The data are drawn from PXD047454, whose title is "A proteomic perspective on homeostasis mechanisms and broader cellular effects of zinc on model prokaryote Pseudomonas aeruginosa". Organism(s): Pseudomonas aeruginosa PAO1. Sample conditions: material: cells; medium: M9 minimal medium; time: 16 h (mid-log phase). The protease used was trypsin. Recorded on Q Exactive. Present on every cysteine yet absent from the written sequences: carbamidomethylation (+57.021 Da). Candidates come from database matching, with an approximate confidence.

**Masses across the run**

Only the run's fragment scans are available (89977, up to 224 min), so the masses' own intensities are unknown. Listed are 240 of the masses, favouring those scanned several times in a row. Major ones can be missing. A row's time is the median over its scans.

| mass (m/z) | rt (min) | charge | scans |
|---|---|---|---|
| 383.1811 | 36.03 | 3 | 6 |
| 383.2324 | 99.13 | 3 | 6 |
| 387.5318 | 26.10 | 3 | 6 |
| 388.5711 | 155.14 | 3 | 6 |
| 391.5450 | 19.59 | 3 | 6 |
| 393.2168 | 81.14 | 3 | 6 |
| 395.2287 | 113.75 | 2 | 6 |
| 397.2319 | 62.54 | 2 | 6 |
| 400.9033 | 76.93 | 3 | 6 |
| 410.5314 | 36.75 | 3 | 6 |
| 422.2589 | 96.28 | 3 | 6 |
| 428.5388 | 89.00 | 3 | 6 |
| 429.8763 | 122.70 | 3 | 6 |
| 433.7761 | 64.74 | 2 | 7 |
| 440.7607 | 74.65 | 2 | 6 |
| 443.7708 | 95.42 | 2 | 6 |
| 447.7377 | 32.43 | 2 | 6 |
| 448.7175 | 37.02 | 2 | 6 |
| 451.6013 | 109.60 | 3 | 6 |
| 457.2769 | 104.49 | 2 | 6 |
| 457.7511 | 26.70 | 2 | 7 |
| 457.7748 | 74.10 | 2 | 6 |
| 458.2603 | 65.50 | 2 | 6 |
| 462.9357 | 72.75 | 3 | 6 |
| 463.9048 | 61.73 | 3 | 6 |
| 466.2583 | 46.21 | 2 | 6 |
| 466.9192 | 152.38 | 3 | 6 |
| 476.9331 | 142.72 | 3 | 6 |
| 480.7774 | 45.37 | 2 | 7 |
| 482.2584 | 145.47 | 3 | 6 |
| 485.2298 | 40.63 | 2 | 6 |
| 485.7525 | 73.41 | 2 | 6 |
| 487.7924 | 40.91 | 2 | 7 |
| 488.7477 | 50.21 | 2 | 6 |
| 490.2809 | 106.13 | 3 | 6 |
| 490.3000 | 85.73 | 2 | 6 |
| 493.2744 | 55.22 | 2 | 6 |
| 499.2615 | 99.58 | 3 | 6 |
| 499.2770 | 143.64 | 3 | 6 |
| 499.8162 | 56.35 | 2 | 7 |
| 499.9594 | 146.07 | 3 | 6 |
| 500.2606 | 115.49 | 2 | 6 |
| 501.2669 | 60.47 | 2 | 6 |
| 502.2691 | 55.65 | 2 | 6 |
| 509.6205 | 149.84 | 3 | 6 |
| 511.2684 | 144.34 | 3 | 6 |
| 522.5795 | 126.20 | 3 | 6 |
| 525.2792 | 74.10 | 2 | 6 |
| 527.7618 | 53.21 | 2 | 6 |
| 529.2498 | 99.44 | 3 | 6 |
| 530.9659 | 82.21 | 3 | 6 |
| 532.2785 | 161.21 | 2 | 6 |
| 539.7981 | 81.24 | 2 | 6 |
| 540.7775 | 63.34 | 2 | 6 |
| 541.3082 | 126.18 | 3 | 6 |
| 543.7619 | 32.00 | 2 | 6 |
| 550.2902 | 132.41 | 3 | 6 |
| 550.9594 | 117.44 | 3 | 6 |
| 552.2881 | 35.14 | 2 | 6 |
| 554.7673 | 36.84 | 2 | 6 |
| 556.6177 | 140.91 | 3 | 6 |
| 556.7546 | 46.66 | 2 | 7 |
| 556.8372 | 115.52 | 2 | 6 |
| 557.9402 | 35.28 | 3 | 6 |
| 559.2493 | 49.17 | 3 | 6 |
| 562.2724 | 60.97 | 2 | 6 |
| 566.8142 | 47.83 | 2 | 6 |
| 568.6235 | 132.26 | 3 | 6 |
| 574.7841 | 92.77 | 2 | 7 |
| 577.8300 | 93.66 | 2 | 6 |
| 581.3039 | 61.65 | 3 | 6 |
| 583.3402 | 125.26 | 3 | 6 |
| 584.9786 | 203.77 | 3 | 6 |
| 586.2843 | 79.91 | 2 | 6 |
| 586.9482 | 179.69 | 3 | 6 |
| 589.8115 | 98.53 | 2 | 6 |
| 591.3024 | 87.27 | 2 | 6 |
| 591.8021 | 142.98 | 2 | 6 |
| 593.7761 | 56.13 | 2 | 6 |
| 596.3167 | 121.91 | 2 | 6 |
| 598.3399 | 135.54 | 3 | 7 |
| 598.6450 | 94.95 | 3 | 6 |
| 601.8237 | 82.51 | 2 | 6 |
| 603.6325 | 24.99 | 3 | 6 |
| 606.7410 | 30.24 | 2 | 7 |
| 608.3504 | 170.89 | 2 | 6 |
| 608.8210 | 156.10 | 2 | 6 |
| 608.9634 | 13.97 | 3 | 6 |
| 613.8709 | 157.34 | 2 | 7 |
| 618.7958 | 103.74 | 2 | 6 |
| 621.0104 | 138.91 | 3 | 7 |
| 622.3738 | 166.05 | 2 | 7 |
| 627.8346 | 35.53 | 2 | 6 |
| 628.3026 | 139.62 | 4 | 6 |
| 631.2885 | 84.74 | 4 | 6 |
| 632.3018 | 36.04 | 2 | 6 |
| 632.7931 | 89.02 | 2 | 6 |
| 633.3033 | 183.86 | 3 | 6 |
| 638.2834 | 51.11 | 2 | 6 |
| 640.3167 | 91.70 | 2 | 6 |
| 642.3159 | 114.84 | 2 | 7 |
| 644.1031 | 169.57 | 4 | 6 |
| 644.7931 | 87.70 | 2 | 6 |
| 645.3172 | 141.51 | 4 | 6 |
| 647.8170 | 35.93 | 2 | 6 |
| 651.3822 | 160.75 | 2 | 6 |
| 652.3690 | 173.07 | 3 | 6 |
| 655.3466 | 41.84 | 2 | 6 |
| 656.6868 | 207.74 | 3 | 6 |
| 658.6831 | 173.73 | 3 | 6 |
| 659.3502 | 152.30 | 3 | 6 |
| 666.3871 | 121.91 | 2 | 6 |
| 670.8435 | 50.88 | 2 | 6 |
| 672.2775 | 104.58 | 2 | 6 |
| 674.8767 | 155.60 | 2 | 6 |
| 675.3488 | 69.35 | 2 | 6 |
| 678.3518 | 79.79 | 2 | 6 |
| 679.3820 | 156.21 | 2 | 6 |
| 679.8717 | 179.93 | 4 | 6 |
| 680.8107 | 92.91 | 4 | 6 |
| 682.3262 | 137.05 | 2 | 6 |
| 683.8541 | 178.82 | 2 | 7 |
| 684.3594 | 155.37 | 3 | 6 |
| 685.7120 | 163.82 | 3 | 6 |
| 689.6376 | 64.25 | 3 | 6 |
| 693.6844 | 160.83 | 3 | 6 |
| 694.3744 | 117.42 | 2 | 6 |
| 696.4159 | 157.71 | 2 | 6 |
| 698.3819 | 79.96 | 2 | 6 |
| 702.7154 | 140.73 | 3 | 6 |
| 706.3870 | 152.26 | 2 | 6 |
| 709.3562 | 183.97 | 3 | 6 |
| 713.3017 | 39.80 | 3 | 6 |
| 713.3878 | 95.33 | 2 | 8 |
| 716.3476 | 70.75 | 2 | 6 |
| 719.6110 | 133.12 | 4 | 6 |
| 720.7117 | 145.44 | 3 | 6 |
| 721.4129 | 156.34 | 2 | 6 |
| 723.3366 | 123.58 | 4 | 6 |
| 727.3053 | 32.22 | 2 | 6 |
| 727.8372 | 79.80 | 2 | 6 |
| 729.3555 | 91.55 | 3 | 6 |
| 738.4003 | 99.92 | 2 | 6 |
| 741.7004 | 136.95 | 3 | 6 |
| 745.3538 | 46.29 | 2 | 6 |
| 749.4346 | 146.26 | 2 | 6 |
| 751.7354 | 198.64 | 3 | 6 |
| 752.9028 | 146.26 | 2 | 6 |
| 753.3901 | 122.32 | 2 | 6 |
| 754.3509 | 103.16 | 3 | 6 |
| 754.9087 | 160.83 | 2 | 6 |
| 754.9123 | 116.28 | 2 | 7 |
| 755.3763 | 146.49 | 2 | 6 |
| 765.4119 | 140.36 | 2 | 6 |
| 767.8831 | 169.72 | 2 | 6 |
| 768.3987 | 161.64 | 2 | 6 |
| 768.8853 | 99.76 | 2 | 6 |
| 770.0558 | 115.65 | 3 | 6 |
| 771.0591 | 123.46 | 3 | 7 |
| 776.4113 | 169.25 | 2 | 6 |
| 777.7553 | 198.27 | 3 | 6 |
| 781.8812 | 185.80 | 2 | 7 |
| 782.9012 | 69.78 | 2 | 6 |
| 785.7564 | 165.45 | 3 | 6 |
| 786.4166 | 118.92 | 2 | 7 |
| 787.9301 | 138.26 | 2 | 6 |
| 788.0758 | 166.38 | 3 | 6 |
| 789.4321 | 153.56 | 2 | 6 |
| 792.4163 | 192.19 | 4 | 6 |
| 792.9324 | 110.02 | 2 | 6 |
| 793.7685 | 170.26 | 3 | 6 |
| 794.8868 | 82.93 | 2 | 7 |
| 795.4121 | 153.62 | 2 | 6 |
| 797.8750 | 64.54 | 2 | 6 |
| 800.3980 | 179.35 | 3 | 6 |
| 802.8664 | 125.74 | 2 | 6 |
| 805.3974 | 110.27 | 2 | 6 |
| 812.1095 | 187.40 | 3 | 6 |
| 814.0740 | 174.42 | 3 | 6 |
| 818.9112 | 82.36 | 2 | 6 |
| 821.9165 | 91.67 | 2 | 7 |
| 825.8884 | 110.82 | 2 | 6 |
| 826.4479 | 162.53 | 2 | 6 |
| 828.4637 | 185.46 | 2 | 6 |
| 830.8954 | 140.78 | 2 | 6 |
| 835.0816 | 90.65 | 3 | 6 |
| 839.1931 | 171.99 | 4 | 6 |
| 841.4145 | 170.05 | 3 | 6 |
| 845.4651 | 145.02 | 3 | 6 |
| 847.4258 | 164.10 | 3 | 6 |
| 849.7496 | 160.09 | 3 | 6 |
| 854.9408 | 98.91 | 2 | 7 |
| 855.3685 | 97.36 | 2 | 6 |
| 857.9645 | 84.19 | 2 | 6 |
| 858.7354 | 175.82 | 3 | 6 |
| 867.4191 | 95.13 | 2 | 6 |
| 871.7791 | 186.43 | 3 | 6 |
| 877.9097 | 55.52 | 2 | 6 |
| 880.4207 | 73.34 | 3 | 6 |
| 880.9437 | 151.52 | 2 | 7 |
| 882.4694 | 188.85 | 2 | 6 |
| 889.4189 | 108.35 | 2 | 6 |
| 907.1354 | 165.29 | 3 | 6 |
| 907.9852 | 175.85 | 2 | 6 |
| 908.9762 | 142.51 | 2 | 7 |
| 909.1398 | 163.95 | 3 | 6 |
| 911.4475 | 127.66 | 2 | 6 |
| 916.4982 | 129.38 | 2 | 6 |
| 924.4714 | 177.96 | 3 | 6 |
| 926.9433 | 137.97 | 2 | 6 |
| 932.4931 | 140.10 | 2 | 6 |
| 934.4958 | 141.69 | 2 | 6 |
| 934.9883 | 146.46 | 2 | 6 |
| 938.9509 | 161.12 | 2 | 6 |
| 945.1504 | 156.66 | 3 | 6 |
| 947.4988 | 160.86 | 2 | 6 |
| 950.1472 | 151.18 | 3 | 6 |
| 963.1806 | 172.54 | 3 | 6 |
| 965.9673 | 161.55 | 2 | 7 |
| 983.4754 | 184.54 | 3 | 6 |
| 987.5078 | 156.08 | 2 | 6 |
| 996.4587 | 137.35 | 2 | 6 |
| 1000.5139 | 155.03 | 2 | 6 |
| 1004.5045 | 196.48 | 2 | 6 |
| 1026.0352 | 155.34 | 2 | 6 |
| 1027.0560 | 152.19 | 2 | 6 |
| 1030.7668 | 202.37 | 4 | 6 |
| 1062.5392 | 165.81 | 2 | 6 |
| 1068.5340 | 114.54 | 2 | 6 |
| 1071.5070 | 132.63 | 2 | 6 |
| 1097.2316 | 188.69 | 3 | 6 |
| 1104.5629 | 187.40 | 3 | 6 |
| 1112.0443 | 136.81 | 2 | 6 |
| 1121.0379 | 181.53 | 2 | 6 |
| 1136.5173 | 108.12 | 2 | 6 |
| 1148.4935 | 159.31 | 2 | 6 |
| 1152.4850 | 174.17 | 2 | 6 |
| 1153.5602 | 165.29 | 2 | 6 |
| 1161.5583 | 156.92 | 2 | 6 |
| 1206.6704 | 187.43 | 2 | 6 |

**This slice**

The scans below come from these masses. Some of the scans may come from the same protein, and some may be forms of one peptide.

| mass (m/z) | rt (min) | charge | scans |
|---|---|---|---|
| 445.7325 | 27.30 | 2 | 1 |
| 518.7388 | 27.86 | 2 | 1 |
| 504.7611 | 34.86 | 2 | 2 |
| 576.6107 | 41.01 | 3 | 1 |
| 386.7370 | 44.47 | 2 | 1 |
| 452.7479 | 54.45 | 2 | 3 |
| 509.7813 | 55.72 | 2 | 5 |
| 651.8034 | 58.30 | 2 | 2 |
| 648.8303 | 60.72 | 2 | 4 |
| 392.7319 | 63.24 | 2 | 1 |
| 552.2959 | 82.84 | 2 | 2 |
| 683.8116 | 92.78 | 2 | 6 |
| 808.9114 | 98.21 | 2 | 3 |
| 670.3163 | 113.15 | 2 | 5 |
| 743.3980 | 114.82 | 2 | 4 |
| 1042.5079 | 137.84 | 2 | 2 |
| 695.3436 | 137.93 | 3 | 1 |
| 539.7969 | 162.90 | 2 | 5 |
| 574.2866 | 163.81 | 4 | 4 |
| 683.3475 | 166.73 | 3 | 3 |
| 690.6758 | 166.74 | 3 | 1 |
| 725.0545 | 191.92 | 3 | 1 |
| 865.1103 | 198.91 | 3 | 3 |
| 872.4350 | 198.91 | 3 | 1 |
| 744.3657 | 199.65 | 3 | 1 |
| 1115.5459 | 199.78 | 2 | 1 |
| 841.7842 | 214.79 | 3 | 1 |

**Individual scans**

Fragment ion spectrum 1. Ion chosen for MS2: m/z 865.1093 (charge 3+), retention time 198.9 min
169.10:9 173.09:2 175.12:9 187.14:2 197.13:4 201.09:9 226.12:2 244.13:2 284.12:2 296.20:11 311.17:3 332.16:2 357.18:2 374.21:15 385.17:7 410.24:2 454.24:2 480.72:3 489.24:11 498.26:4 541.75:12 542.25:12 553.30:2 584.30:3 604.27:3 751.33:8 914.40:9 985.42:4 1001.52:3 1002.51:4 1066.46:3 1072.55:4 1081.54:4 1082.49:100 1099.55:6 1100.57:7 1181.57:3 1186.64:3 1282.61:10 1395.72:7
Assigned peaks:
m/z 175.12: y1
m/z 374.21: y3
m/z 489.24: y4
m/z 604.27: y5
m/z 751.33: y6
m/z 914.40: y7
m/z 985.42: y8
m/z 1082.49: y9
m/z 541.75: y9++
m/z 1181.57: y10
m/z 1282.61: y11
m/z 201.09: b2
m/z 1099.55: b12
m/z 1002.51: y19-NH3++
m/z 284.12: b3-H2O
m/z 385.17: b4-H2O
m/z 498.26: b5-H2O
m/z 1081.54: b12-H2O
m/z 173.09: a2
m/z 169.10: int PA
m/z 197.13: int VP
m/z 332.16: int PAY
m/z 357.18: int LGGE
m/z 542.25: y9++ M+1
m/z 1100.57: b12 M+1
Putative peptide: AETTLGGELVGAVITVPAYFDDAQR
Probability correct: 0.99
Protein: Chaperone protein HscA homolog (hscA, Q51382)

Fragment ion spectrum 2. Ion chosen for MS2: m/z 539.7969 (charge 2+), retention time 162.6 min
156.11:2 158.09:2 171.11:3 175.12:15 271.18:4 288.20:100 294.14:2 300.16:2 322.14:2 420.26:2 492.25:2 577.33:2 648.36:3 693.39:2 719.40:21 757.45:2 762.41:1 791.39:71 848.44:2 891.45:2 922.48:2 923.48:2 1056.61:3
Assigned peaks:
m/z 175.12: y1
m/z 288.20: y2
m/z 171.11: b2
m/z 791.39: b8
m/z 158.09: y1-NH3
m/z 271.18: y2-NH3
m/z 891.45: y8-NH3
Putative peptide: LGGYATLDLR
Probability correct: 0.85
Protein: Probable tonB-dependent receptor (PA1271, Q9I473)

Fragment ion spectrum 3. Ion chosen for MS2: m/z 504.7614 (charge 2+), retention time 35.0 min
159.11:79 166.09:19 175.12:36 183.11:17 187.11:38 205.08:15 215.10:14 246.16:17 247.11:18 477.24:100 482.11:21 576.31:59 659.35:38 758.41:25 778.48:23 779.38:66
Assigned peaks:
m/z 175.12: y1
m/z 477.24: y5
m/z 576.31: y6
m/z 187.11: b2
m/z 659.35: y7-CH4SO
m/z 159.11: a2
m/z 247.11: int VM[Oxidation]
Putative peptide: SVVM[Oxidation]VGGSTR
Probability correct: 0.90
Protein: Chaperone protein HscA homolog (hscA, Q51382)

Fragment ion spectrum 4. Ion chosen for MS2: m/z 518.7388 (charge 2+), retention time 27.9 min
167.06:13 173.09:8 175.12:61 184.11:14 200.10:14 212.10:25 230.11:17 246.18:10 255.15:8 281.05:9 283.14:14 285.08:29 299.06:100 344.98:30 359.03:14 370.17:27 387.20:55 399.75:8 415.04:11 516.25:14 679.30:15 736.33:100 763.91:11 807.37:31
Assigned peaks:
m/z 175.12: y1
m/z 387.20: y3
m/z 516.25: y4
m/z 679.30: y5
m/z 736.33: y6
m/z 807.37: y7
m/z 230.11: b3
m/z 370.17: y3-NH3
m/z 212.10: b3-H2O
m/z 283.14: b4-H2O
m/z 173.09: int TA
Putative peptide: AGTAGYEPDR
Probability correct: 0.99
Protein: Probable tonB-dependent receptor (PA1271, Q9I473)

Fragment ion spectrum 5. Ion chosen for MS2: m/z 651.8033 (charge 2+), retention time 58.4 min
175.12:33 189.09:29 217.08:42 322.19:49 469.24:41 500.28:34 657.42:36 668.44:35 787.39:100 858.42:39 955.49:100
Assigned peaks:
m/z 175.12: y1
m/z 500.28: y4
m/z 787.39: y7
m/z 858.42: y8
m/z 955.49: y9
m/z 217.08: b2
m/z 469.24: y9-H2O++
m/z 189.09: a2
Putative peptide: TDMPATADEPVR
Probability correct: 0.99
Protein: Two-component response regulator NarL (narL, Q9HXD3)

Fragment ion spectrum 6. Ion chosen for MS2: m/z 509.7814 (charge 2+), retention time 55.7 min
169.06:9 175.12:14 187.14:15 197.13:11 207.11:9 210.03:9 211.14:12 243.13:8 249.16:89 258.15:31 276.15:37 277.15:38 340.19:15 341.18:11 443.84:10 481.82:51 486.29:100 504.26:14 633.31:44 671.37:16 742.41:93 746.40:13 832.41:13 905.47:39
Assigned peaks:
m/z 276.15: y2
m/z 486.29: y4
m/z 671.37: y6
m/z 742.41: y7
m/z 905.47: y8
m/z 277.15: b2
m/z 258.15: y2-H2O
m/z 249.16: a2
m/z 211.14: int PL
m/z 243.13: int LE
m/z 340.19: int PLE
Putative peptide: IYAGQPLEK
Probability correct: 0.99
Protein: Cysteine--tRNA ligase (cysS, A0A367MBV8)

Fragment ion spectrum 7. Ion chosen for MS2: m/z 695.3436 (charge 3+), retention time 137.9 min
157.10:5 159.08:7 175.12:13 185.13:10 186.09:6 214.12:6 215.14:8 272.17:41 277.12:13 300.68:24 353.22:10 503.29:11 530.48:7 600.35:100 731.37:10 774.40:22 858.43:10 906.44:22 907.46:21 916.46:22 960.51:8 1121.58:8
Assigned peaks:
m/z 175.12: y1
m/z 503.29: y5
m/z 600.35: y6
m/z 300.68: y6++
m/z 916.46: y9
m/z 185.13: b2
m/z 159.08: int AS
m/z 186.09: int QG
m/z 215.14: int TL
Putative peptide: LASAEYYLEQGCVPGGTLR
Probability correct: 0.90
Protein: Selenide, water dikinase (selD, Q9I383)

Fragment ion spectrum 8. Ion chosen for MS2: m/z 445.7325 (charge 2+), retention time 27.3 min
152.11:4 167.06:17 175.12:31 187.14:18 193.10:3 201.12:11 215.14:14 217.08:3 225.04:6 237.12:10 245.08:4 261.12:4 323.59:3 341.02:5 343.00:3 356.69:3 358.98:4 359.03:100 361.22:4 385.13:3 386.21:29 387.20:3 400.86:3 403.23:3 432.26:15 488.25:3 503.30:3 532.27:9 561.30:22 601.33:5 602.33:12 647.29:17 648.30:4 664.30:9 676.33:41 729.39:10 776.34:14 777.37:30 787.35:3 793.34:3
Assigned peaks:
m/z 175.12: y1
m/z 361.22: y3
m/z 432.26: y4
m/z 561.30: y5
m/z 676.33: y6
m/z 215.14: b2
m/z 187.14: a2
Putative peptide: LTDEASVR
Probability correct: 0.99
Protein: Chaperone protein HscA homolog (hscA, Q51382)

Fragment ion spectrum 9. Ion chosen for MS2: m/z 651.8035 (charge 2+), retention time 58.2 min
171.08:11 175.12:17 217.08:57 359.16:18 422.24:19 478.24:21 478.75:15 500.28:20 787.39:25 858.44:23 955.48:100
The same precursor as scan 5 and at about the same time. Shared peaks include scan 5's b2, y1, y4, y7, y8 and y9.
Assigned peaks:
m/z 175.12: y1
m/z 500.28: y4
m/z 787.39: y7
m/z 858.44: y8
m/z 955.48: y9
m/z 478.24: y9++
m/z 217.08: b2
m/z 359.16: int ATAD
Putative peptide: TDMPATADEPVR
Probability correct: 0.99
Protein: Two-component response regulator NarL (narL, Q9HXD3)

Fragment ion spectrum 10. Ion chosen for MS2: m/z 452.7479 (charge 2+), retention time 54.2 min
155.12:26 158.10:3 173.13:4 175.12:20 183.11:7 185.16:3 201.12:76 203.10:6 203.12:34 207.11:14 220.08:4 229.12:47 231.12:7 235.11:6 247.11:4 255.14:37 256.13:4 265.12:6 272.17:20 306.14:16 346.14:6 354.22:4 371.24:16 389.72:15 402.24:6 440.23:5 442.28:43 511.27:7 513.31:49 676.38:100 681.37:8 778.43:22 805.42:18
Assigned peaks:
m/z 175.12: y1
m/z 272.17: y2
m/z 371.24: y3
m/z 442.28: y4
m/z 513.31: y5
m/z 676.38: y6
m/z 805.42: y7
m/z 229.12: b2
m/z 255.14: y2-NH3
m/z 354.22: y3-NH3
m/z 201.12: a2
m/z 207.11: int YA-CO
m/z 235.11: int YA
m/z 306.14: int YAA
Putative peptide: VEYAAVPR
Probability correct: 0.99
Protein: Selenide, water dikinase (selD, Q9I383)

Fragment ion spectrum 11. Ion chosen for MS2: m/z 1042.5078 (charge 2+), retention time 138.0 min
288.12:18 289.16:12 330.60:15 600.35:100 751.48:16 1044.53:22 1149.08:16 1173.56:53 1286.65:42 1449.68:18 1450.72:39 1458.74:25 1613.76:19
Assigned peaks:
m/z 600.35: y6
m/z 1044.53: y10
m/z 1173.56: y11
m/z 1286.65: y12
m/z 288.12: int SAE
Putative peptide: LASAEYYLEQGCVPGGTLR
Probability correct: 0.60
Protein: Selenide, water dikinase (selD, Q9I383), if the peptide is right

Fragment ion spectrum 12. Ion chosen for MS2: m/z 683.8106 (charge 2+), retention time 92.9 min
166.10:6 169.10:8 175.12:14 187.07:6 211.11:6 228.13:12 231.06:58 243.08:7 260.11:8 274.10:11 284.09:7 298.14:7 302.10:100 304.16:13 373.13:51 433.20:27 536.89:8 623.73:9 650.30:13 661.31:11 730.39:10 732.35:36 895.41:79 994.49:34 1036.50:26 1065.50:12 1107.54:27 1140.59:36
Assigned peaks:
m/z 175.12: y1
m/z 304.16: y2
m/z 433.20: y3
m/z 661.31: y5
m/z 732.35: y6
m/z 895.41: y7
m/z 994.49: y8
m/z 231.06: b2
m/z 302.10: b3
m/z 373.13: b4
m/z 284.09: b3-H2O
m/z 274.10: a3
m/z 187.07: int DA
Putative peptide: DDAAVYALDEER
Probability correct: 0.50
Alternative assignments: DDAAVYAIDEER (prob. 0.50)
Mass alone cannot separate the I and L versions.
Protein: Selenide, water dikinase (selD, Q9I383)

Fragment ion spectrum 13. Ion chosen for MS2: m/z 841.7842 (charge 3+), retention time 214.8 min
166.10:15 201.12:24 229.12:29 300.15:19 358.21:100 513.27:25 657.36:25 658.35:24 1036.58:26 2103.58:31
Assigned peaks:
m/z 358.21: y3
m/z 657.36: y6
m/z 229.12: b2
m/z 300.15: b3
m/z 513.27: b6
m/z 201.12: a2
Putative peptide: DLAAAAIFEEVAYLLLYGELPNK
Probability correct: 0.60
Protein: Citrate synthase (prpC, Q9I5E3), if the peptide is right

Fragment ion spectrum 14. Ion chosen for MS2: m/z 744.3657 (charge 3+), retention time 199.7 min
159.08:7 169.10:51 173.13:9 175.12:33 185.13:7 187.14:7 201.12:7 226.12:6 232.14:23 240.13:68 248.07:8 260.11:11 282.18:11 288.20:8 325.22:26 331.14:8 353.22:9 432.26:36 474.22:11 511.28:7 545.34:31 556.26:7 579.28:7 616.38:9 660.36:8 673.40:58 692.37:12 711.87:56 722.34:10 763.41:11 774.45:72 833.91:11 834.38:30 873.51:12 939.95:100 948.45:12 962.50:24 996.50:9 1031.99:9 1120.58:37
Assigned peaks:
m/z 175.12: y1
m/z 288.20: y2
m/z 432.26: y4
m/z 545.34: y5
m/z 616.38: y6
m/z 673.40: y7
m/z 774.45: y8
m/z 873.51: y9
m/z 1120.58: y11
m/z 260.11: b2
m/z 331.14: b3
Putative peptide: VCASTLSDLYSCVTGAIGSLR selected as M+1
Probability correct: 0.99
Protein: Citrate synthase (prpC, Q9I5E3)

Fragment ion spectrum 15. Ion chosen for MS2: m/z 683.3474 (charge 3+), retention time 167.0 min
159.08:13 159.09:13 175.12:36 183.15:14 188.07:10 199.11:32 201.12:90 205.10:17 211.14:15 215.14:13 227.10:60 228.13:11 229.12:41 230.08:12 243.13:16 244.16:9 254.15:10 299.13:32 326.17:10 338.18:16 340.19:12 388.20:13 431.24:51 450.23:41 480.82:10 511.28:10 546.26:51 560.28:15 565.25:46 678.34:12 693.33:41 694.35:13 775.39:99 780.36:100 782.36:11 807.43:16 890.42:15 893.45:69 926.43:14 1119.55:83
Assigned peaks:
m/z 175.12: y1
m/z 431.24: y3
m/z 546.26: y4
m/z 693.33: y5
m/z 780.36: y6
m/z 893.45: y7
m/z 1119.55: y9
m/z 560.28: y9++
m/z 159.08: b2
m/z 299.13: b4-H2O
m/z 511.28: b6-H2O
m/z 199.11: int EP-CO
m/z 201.12: int LS
m/z 215.14: int TL
m/z 227.10: int EP
m/z 243.13: int LE
m/z 340.19: int LEP
Putative peptide: TGASVLGTLEPELSFDQQR
Probability correct: 0.90
Protein: Citrate synthase (prpC, Q9I5E3)

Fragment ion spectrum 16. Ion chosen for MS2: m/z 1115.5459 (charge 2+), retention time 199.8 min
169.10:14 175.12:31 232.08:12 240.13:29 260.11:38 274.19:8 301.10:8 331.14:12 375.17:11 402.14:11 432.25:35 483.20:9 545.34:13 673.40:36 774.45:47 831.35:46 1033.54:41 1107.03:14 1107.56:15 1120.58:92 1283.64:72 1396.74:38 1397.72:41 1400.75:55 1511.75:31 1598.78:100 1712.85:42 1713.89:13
Assigned peaks:
m/z 175.12: y1
m/z 432.25: y4
m/z 545.34: y5
m/z 673.40: y7
m/z 774.45: y8
m/z 1033.54: y10
m/z 1120.58: y11
m/z 1283.64: y12
m/z 1396.74: y13
m/z 1511.75: y14
m/z 1598.78: y15
m/z 260.11: b2
m/z 331.14: b3
m/z 1107.03: prec-NH3++
m/z 232.08: int CA
Putative peptide: VCASTLSDLYSCVTGAIGSLR
Probability correct: 0.99
Protein: Citrate synthase (prpC, Q9I5E3)

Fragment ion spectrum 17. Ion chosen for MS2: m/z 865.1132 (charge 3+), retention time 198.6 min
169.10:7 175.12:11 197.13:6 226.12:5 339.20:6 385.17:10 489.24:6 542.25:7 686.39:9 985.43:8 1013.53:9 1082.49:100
The same precursor as scan 1 and at about the same time. Shared peaks include scan 1's y1, y4, y8 and y9.
Assigned peaks:
m/z 175.12: y1
m/z 489.24: y4
m/z 985.43: y8
m/z 1082.49: y9
m/z 385.17: b4-H2O
m/z 169.10: int PA
m/z 197.13: int VP
Putative peptide: AETTLGGELVGAVITVPAYFDDAQR
Probability correct: 0.60
Protein: Chaperone protein HscA homolog (hscA, Q51382), if the peptide is right

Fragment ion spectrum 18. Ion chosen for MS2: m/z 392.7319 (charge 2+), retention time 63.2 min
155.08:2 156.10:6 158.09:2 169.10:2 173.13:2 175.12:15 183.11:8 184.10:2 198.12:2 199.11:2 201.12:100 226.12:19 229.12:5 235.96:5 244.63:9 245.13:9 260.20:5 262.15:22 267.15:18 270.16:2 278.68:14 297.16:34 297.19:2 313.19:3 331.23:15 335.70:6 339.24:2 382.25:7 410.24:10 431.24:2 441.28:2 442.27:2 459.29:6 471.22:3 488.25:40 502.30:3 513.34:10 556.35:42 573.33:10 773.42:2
Assigned peaks:
m/z 260.20: y2
m/z 331.23: y3
m/z 459.29: y4
m/z 556.35: y5
m/z 278.68: y5++
m/z 229.12: b2
m/z 441.28: y4-H2O
m/z 442.27: y4-NH3
m/z 270.16: y5-NH3++
m/z 201.12: a2
m/z 198.12: int PQ-CO
m/z 226.12: int PQ
m/z 297.16: int PQA
m/z 313.19: int QAL
m/z 410.24: int LPQA
Putative peptide: DLPQALK
Probability correct: 0.95
Protein: Citrate synthase (prpC, Q9I5E3)

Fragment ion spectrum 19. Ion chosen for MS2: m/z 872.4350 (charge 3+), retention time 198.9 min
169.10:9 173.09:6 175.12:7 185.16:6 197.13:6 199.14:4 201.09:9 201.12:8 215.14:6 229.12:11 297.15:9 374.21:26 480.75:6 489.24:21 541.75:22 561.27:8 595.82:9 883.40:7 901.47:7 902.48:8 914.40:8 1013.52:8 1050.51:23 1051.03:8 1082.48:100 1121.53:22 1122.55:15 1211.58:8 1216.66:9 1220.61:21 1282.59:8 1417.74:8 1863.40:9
Assigned peaks:
m/z 175.12: y1
m/z 374.21: y3
m/z 489.24: y4
m/z 914.40: y7
m/z 1082.48: y9
m/z 541.75: y9++
m/z 1282.59: y11
m/z 201.09: b2
m/z 1050.51: b11
m/z 1121.53: b12
m/z 1220.61: b13
m/z 173.09: a2
m/z 169.10: int PA
m/z 197.13: int VP
m/z 201.12: int TV
m/z 215.14: int TL
Putative peptide: AETTLGGELVGAVITVPAYFDDAQR plus a sodium ion in place of a proton (+21.982 Da), site not determined
Probability correct: 0.40
Protein: Chaperone protein HscA homolog (hscA, Q51382), if the peptide is right

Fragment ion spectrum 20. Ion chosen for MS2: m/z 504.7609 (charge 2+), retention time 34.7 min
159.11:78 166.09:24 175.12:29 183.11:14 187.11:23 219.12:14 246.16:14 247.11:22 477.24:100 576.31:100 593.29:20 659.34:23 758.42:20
The same precursor as scan 3 and at about the same time. The peaks in common include scan 3's b2, y1, y5 and y6.
Assigned peaks:
m/z 175.12: y1
m/z 477.24: y5
m/z 576.31: y6
m/z 187.11: b2
m/z 659.34: y7-CH4SO
m/z 758.42: y8-CH4SO
m/z 159.11: a2
m/z 219.12: int VM[Oxidation]-CO
m/z 247.11: int VM[Oxidation]
Putative peptide: SVVM[Oxidation]VGGSTR
Probability correct: 0.90
Protein: Chaperone protein HscA homolog (hscA, Q51382)

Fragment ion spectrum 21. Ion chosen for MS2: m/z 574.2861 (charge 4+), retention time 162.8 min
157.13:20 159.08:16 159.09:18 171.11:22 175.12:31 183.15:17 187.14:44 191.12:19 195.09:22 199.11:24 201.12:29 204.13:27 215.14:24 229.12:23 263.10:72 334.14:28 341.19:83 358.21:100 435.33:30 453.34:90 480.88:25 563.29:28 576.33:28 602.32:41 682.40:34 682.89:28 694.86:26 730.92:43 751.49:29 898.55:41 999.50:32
Assigned peaks:
m/z 204.13: y2
m/z 341.19: y3
m/z 751.49: y7
m/z 898.55: y8
m/z 682.40: y13++
m/z 730.92: y14++
m/z 229.12: b2
m/z 201.12: a2
m/z 563.29: int PTIGGH
Putative peptide: IDCNSDEPTIGGHFLALLHGK
Probability correct: 0.90
Protein: Citrate synthase (prpC, Q9I5E3)

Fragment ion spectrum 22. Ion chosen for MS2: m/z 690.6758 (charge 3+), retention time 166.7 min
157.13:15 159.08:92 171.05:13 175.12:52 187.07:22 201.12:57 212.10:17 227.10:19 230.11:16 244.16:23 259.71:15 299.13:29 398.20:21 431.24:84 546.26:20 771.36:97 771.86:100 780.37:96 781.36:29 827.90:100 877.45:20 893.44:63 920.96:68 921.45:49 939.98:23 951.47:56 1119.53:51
Against scan 15, this peptide measures about 21.99 Da heavier. Shared peaks include that scan's b2, y1, y3, y4, y6, y7 and y9.
Assigned peaks:
m/z 175.12: y1
m/z 431.24: y3
m/z 546.26: y4
m/z 780.37: y6
m/z 893.44: y7
m/z 1119.53: y9
m/z 771.36: y13++
m/z 827.90: y14++
m/z 877.45: y15++
m/z 920.96: y16++
m/z 159.08: b2
m/z 230.11: b3
m/z 951.47: b10
m/z 212.10: b3-H2O
m/z 299.13: b4-H2O
m/z 398.20: b5-H2O
m/z 201.12: int LS
m/z 227.10: int PE
m/z 771.86: y13++ M+1
Putative peptide: TGASVLGTLEPELSFDQQR with a sodium ion in place of a proton (+21.982 Da); the site is not settled
Probability correct: 0.90
Protein: Citrate synthase (prpC, Q9I5E3)

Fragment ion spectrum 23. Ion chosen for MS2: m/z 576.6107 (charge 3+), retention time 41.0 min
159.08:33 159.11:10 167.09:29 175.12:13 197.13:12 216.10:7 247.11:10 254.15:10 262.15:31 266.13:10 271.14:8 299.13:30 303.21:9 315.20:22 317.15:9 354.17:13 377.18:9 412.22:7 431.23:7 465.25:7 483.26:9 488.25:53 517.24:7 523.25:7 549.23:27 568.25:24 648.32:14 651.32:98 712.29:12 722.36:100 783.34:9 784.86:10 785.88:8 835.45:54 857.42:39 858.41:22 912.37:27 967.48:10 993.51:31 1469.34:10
Assigned peaks: no ion series assigned
Putative peptide: unknown

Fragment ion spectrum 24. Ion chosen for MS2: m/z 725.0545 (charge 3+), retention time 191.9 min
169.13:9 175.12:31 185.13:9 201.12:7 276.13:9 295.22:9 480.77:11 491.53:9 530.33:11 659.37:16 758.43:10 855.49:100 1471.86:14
Assigned peaks:
m/z 175.12: y1
m/z 530.33: y4
m/z 659.37: y5
m/z 758.43: y6
m/z 855.49: y7
m/z 276.13: int FQ
Putative peptide: VGSASAGLTAFQDLPVELIER
Probability correct: 0.90
Protein: Probable tonB-dependent receptor (PA1271, Q9I473)

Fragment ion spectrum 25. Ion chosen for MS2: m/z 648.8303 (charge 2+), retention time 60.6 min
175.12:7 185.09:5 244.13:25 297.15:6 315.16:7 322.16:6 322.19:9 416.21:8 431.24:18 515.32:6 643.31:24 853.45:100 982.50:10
Assigned peaks:
m/z 175.12: y1
m/z 431.24: y4
m/z 643.31: y6
m/z 322.16: y6++
m/z 853.45: y8
m/z 982.50: y9
m/z 244.13: b3
m/z 315.16: b4
m/z 297.15: b4-H2O
Putative peptide: SGVAEPLPDAQGR
Probability correct: 0.99
Protein: Chaperone protein HscA homolog (hscA, Q51382)

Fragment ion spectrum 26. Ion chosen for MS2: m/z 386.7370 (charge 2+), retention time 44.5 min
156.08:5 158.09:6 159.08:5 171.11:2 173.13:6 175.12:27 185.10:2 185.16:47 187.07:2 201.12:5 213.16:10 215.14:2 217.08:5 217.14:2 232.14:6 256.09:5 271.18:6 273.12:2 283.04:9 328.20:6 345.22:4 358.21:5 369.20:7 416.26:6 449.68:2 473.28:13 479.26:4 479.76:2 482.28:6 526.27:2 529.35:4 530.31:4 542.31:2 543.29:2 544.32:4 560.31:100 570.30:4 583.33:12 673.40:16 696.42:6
Assigned peaks:
m/z 175.12: y1
m/z 345.22: y3
m/z 416.26: y4
m/z 473.28: y5
m/z 560.31: y6
m/z 673.40: y7
m/z 213.16: b2
m/z 158.09: y1-NH3
m/z 271.18: y2-NH3
m/z 328.20: y3-NH3
m/z 542.31: y6-H2O
m/z 185.16: a2
m/z 171.11: int GL
m/z 173.13: int LS-CO
m/z 201.12: int LS
m/z 273.12: int SGAG
Putative peptide: VLSGAGLR
Probability correct: 0.99
Protein: Citrate synthase (prpC, Q9I5E3)

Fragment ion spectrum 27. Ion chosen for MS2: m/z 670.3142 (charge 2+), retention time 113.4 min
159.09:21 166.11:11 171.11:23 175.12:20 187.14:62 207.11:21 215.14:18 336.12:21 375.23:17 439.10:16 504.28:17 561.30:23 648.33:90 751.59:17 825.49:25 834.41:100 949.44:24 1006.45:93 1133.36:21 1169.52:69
Assigned peaks:
m/z 175.12: y1
m/z 375.23: y3
m/z 504.28: y4
m/z 561.30: y5
m/z 648.33: y6
m/z 834.41: y7
m/z 949.44: y8
m/z 1006.45: y9
m/z 1169.52: y10
m/z 171.11: b2
m/z 336.12: int YGD
m/z 159.09: imm(W)
Putative peptide: VAYGDWSGELSR
Probability correct: 0.99
Protein: Chaperone protein HscA homolog (hscA, Q51382)

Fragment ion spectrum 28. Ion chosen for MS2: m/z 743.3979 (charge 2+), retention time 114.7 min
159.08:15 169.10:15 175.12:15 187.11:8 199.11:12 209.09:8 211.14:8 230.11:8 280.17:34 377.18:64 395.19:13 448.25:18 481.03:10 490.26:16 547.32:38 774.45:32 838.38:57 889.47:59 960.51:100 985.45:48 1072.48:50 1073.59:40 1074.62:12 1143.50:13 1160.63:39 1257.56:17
Assigned peaks:
m/z 175.12: y1
m/z 448.25: y4
m/z 547.32: y5
m/z 774.45: y7
m/z 889.47: y8
m/z 960.51: y9
m/z 1073.59: y10
m/z 1160.63: y11
m/z 209.09: b2-H2O
m/z 395.19: b4-H2O
m/z 199.11: a2
m/z 169.10: int VS-H2O
m/z 187.11: int VS
Putative peptide: EPVSLADQVVTATR
Probability correct: 0.99
Protein: Probable tonB-dependent receptor (PA1271, Q9I473)

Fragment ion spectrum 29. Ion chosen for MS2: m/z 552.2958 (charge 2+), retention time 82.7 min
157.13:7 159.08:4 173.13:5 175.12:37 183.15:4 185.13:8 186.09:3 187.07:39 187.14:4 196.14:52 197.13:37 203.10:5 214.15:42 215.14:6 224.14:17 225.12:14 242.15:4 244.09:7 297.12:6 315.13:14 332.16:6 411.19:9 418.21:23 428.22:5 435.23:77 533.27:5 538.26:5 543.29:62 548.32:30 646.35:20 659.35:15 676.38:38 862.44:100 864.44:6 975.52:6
Assigned peaks:
m/z 175.12: y1
m/z 435.23: y3
m/z 548.32: y4
m/z 676.38: y5
m/z 862.44: y7
m/z 975.52: y8
m/z 242.15: b2
m/z 428.22: b4
m/z 418.21: y3-NH3
m/z 659.35: y5-NH3
m/z 224.14: b2-H2O
m/z 225.12: b2-NH3
m/z 411.19: b4-NH3
m/z 538.26: b5-H2O
m/z 214.15: a2
m/z 543.29: prec-H2O++
m/z 159.08: int GE-CO
m/z 187.07: int GE
m/z 297.12: int GEQ-H2O
m/z 315.13: int GEQ
Putative peptide: QLGEQLPYR
Probability correct: 0.99
Protein: Chaperone protein HscA homolog (hscA, Q51382)

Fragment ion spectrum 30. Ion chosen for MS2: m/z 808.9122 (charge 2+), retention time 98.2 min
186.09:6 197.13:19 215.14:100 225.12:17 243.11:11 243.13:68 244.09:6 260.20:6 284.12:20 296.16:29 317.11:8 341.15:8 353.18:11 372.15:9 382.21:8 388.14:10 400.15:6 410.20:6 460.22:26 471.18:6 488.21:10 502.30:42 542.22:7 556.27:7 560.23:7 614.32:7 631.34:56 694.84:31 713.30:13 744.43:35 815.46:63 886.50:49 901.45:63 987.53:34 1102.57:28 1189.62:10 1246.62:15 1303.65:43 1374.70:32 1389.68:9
Assigned peaks:
m/z 260.20: y2
m/z 502.30: y4
m/z 631.34: y5
m/z 744.43: y6
m/z 815.46: y7
m/z 886.50: y8
m/z 987.53: y9
m/z 1102.57: y10
m/z 1189.62: y11
m/z 1246.62: y12
m/z 1303.65: y13
m/z 1374.70: y14
m/z 243.13: b2
m/z 614.32: y5-NH3
m/z 225.12: b2-H2O
m/z 296.16: b3-H2O
m/z 353.18: b4-H2O
m/z 410.20: b5-H2O
m/z 713.30: b8-H2O
m/z 215.14: a2
m/z 186.09: int AGG
m/z 243.11: int NQ
m/z 244.09: int EN
m/z 317.11: int GGSD
m/z 372.15: int ENQ
Putative peptide: ELAGGSDTAAIENQIK
Probability correct: 0.99
Protein: Chaperone protein HscA homolog (hscA, Q51382)

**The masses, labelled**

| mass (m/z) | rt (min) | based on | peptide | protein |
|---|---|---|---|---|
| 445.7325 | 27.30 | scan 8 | LTDEASVR | hscA |
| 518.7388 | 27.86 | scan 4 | AGTAGYEPDR | Probable tonB-dependent receptor (Q9I473) |
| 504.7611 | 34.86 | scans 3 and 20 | SVVM[Oxidation]VGGSTR | hscA |
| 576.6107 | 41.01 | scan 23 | unassigned | - |
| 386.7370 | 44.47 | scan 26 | VLSGAGLR | prpC |
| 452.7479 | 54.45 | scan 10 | VEYAAVPR | selD |
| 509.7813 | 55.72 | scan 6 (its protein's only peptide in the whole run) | IYAGQPLEK | cysS (rests on one peptide) |
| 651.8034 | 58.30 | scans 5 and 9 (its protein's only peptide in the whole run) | TDMPATADEPVR | narL (rests on one peptide) |
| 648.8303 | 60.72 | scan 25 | SGVAEPLPDAQGR | hscA |
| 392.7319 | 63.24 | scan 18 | DLPQALK | prpC |
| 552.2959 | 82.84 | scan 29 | QLGEQLPYR | hscA |
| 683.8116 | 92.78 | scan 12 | DDAAVYALDEER (I or L uncertain) | selD |
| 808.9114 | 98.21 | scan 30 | ELAGGSDTAAIENQIK | hscA |
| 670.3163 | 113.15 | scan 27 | VAYGDWSGELSR | hscA |
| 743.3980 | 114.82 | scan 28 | EPVSLADQVVTATR | Probable tonB-dependent receptor (Q9I473) |
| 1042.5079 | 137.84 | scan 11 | LASAEYYLEQGCVPGGTLR (uncertain) | selD, if the peptide is right |
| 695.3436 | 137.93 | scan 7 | LASAEYYLEQGCVPGGTLR | selD |
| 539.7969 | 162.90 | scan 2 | LGGYATLDLR | Probable tonB-dependent receptor (Q9I473) |
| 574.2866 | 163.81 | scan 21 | IDCNSDEPTIGGHFLALLHGK | prpC |
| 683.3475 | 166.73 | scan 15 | TGASVLGTLEPELSFDQQR | prpC |
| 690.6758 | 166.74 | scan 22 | TGASVLGTLEPELSFDQQR with a sodium ion in place of a proton (+21.982 Da) (unlocalised) | prpC |
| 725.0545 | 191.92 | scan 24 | VGSASAGLTAFQDLPVELIER | Probable tonB-dependent receptor (Q9I473) |
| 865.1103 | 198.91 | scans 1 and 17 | AETTLGGELVGAVITVPAYFDDAQR | hscA |
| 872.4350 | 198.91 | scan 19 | AETTLGGELVGAVITVPAYFDDAQR with a sodium ion in place of a proton (+21.982 Da); the site is not settled (only a guess) | hscA, if the peptide is right |
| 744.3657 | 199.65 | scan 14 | VCASTLSDLYSCVTGAIGSLR selected as M+1 | prpC |
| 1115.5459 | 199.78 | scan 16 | VCASTLSDLYSCVTGAIGSLR | prpC |
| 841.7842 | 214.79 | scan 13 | DLAAAAIFEEVAYLLLYGELPNK (uncertain) | prpC, if the peptide is right |

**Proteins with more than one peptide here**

- Scans 1, 3, 8, 20, 25, 27, 29 and 30: 7 peptides of Chaperone protein HscA homolog (hscA, Q51382). These scans cover residues 38-50, 98-106, 141-165, 278-297, 331-340 and 572-587 of its 619 residues. Scans 17 and 19 may belong here too.
- Scans 2, 4, 24 and 28: 4 peptides of Probable tonB-dependent receptor (PA1271, Q9I473). These scans cover residues 23-36, 107-127, 206-215 and 562-571 of its 616 residues.
- Scans 7, 10 and 12: 3 peptides of Selenide, water dikinase (selD, Q9I383). These scans cover residues 49-60 and 249-275 of its 344 residues. Scan 11 may belong here too.
- Scans 14, 15, 16, 18, 21, 22 and 26: 5 peptides of Citrate synthase (prpC, Q9I5E3). These scans cover residues 6-13, 78-84, 102-120, 147-167 and 198-218 of its 375 residues. Scan 13 may belong here too.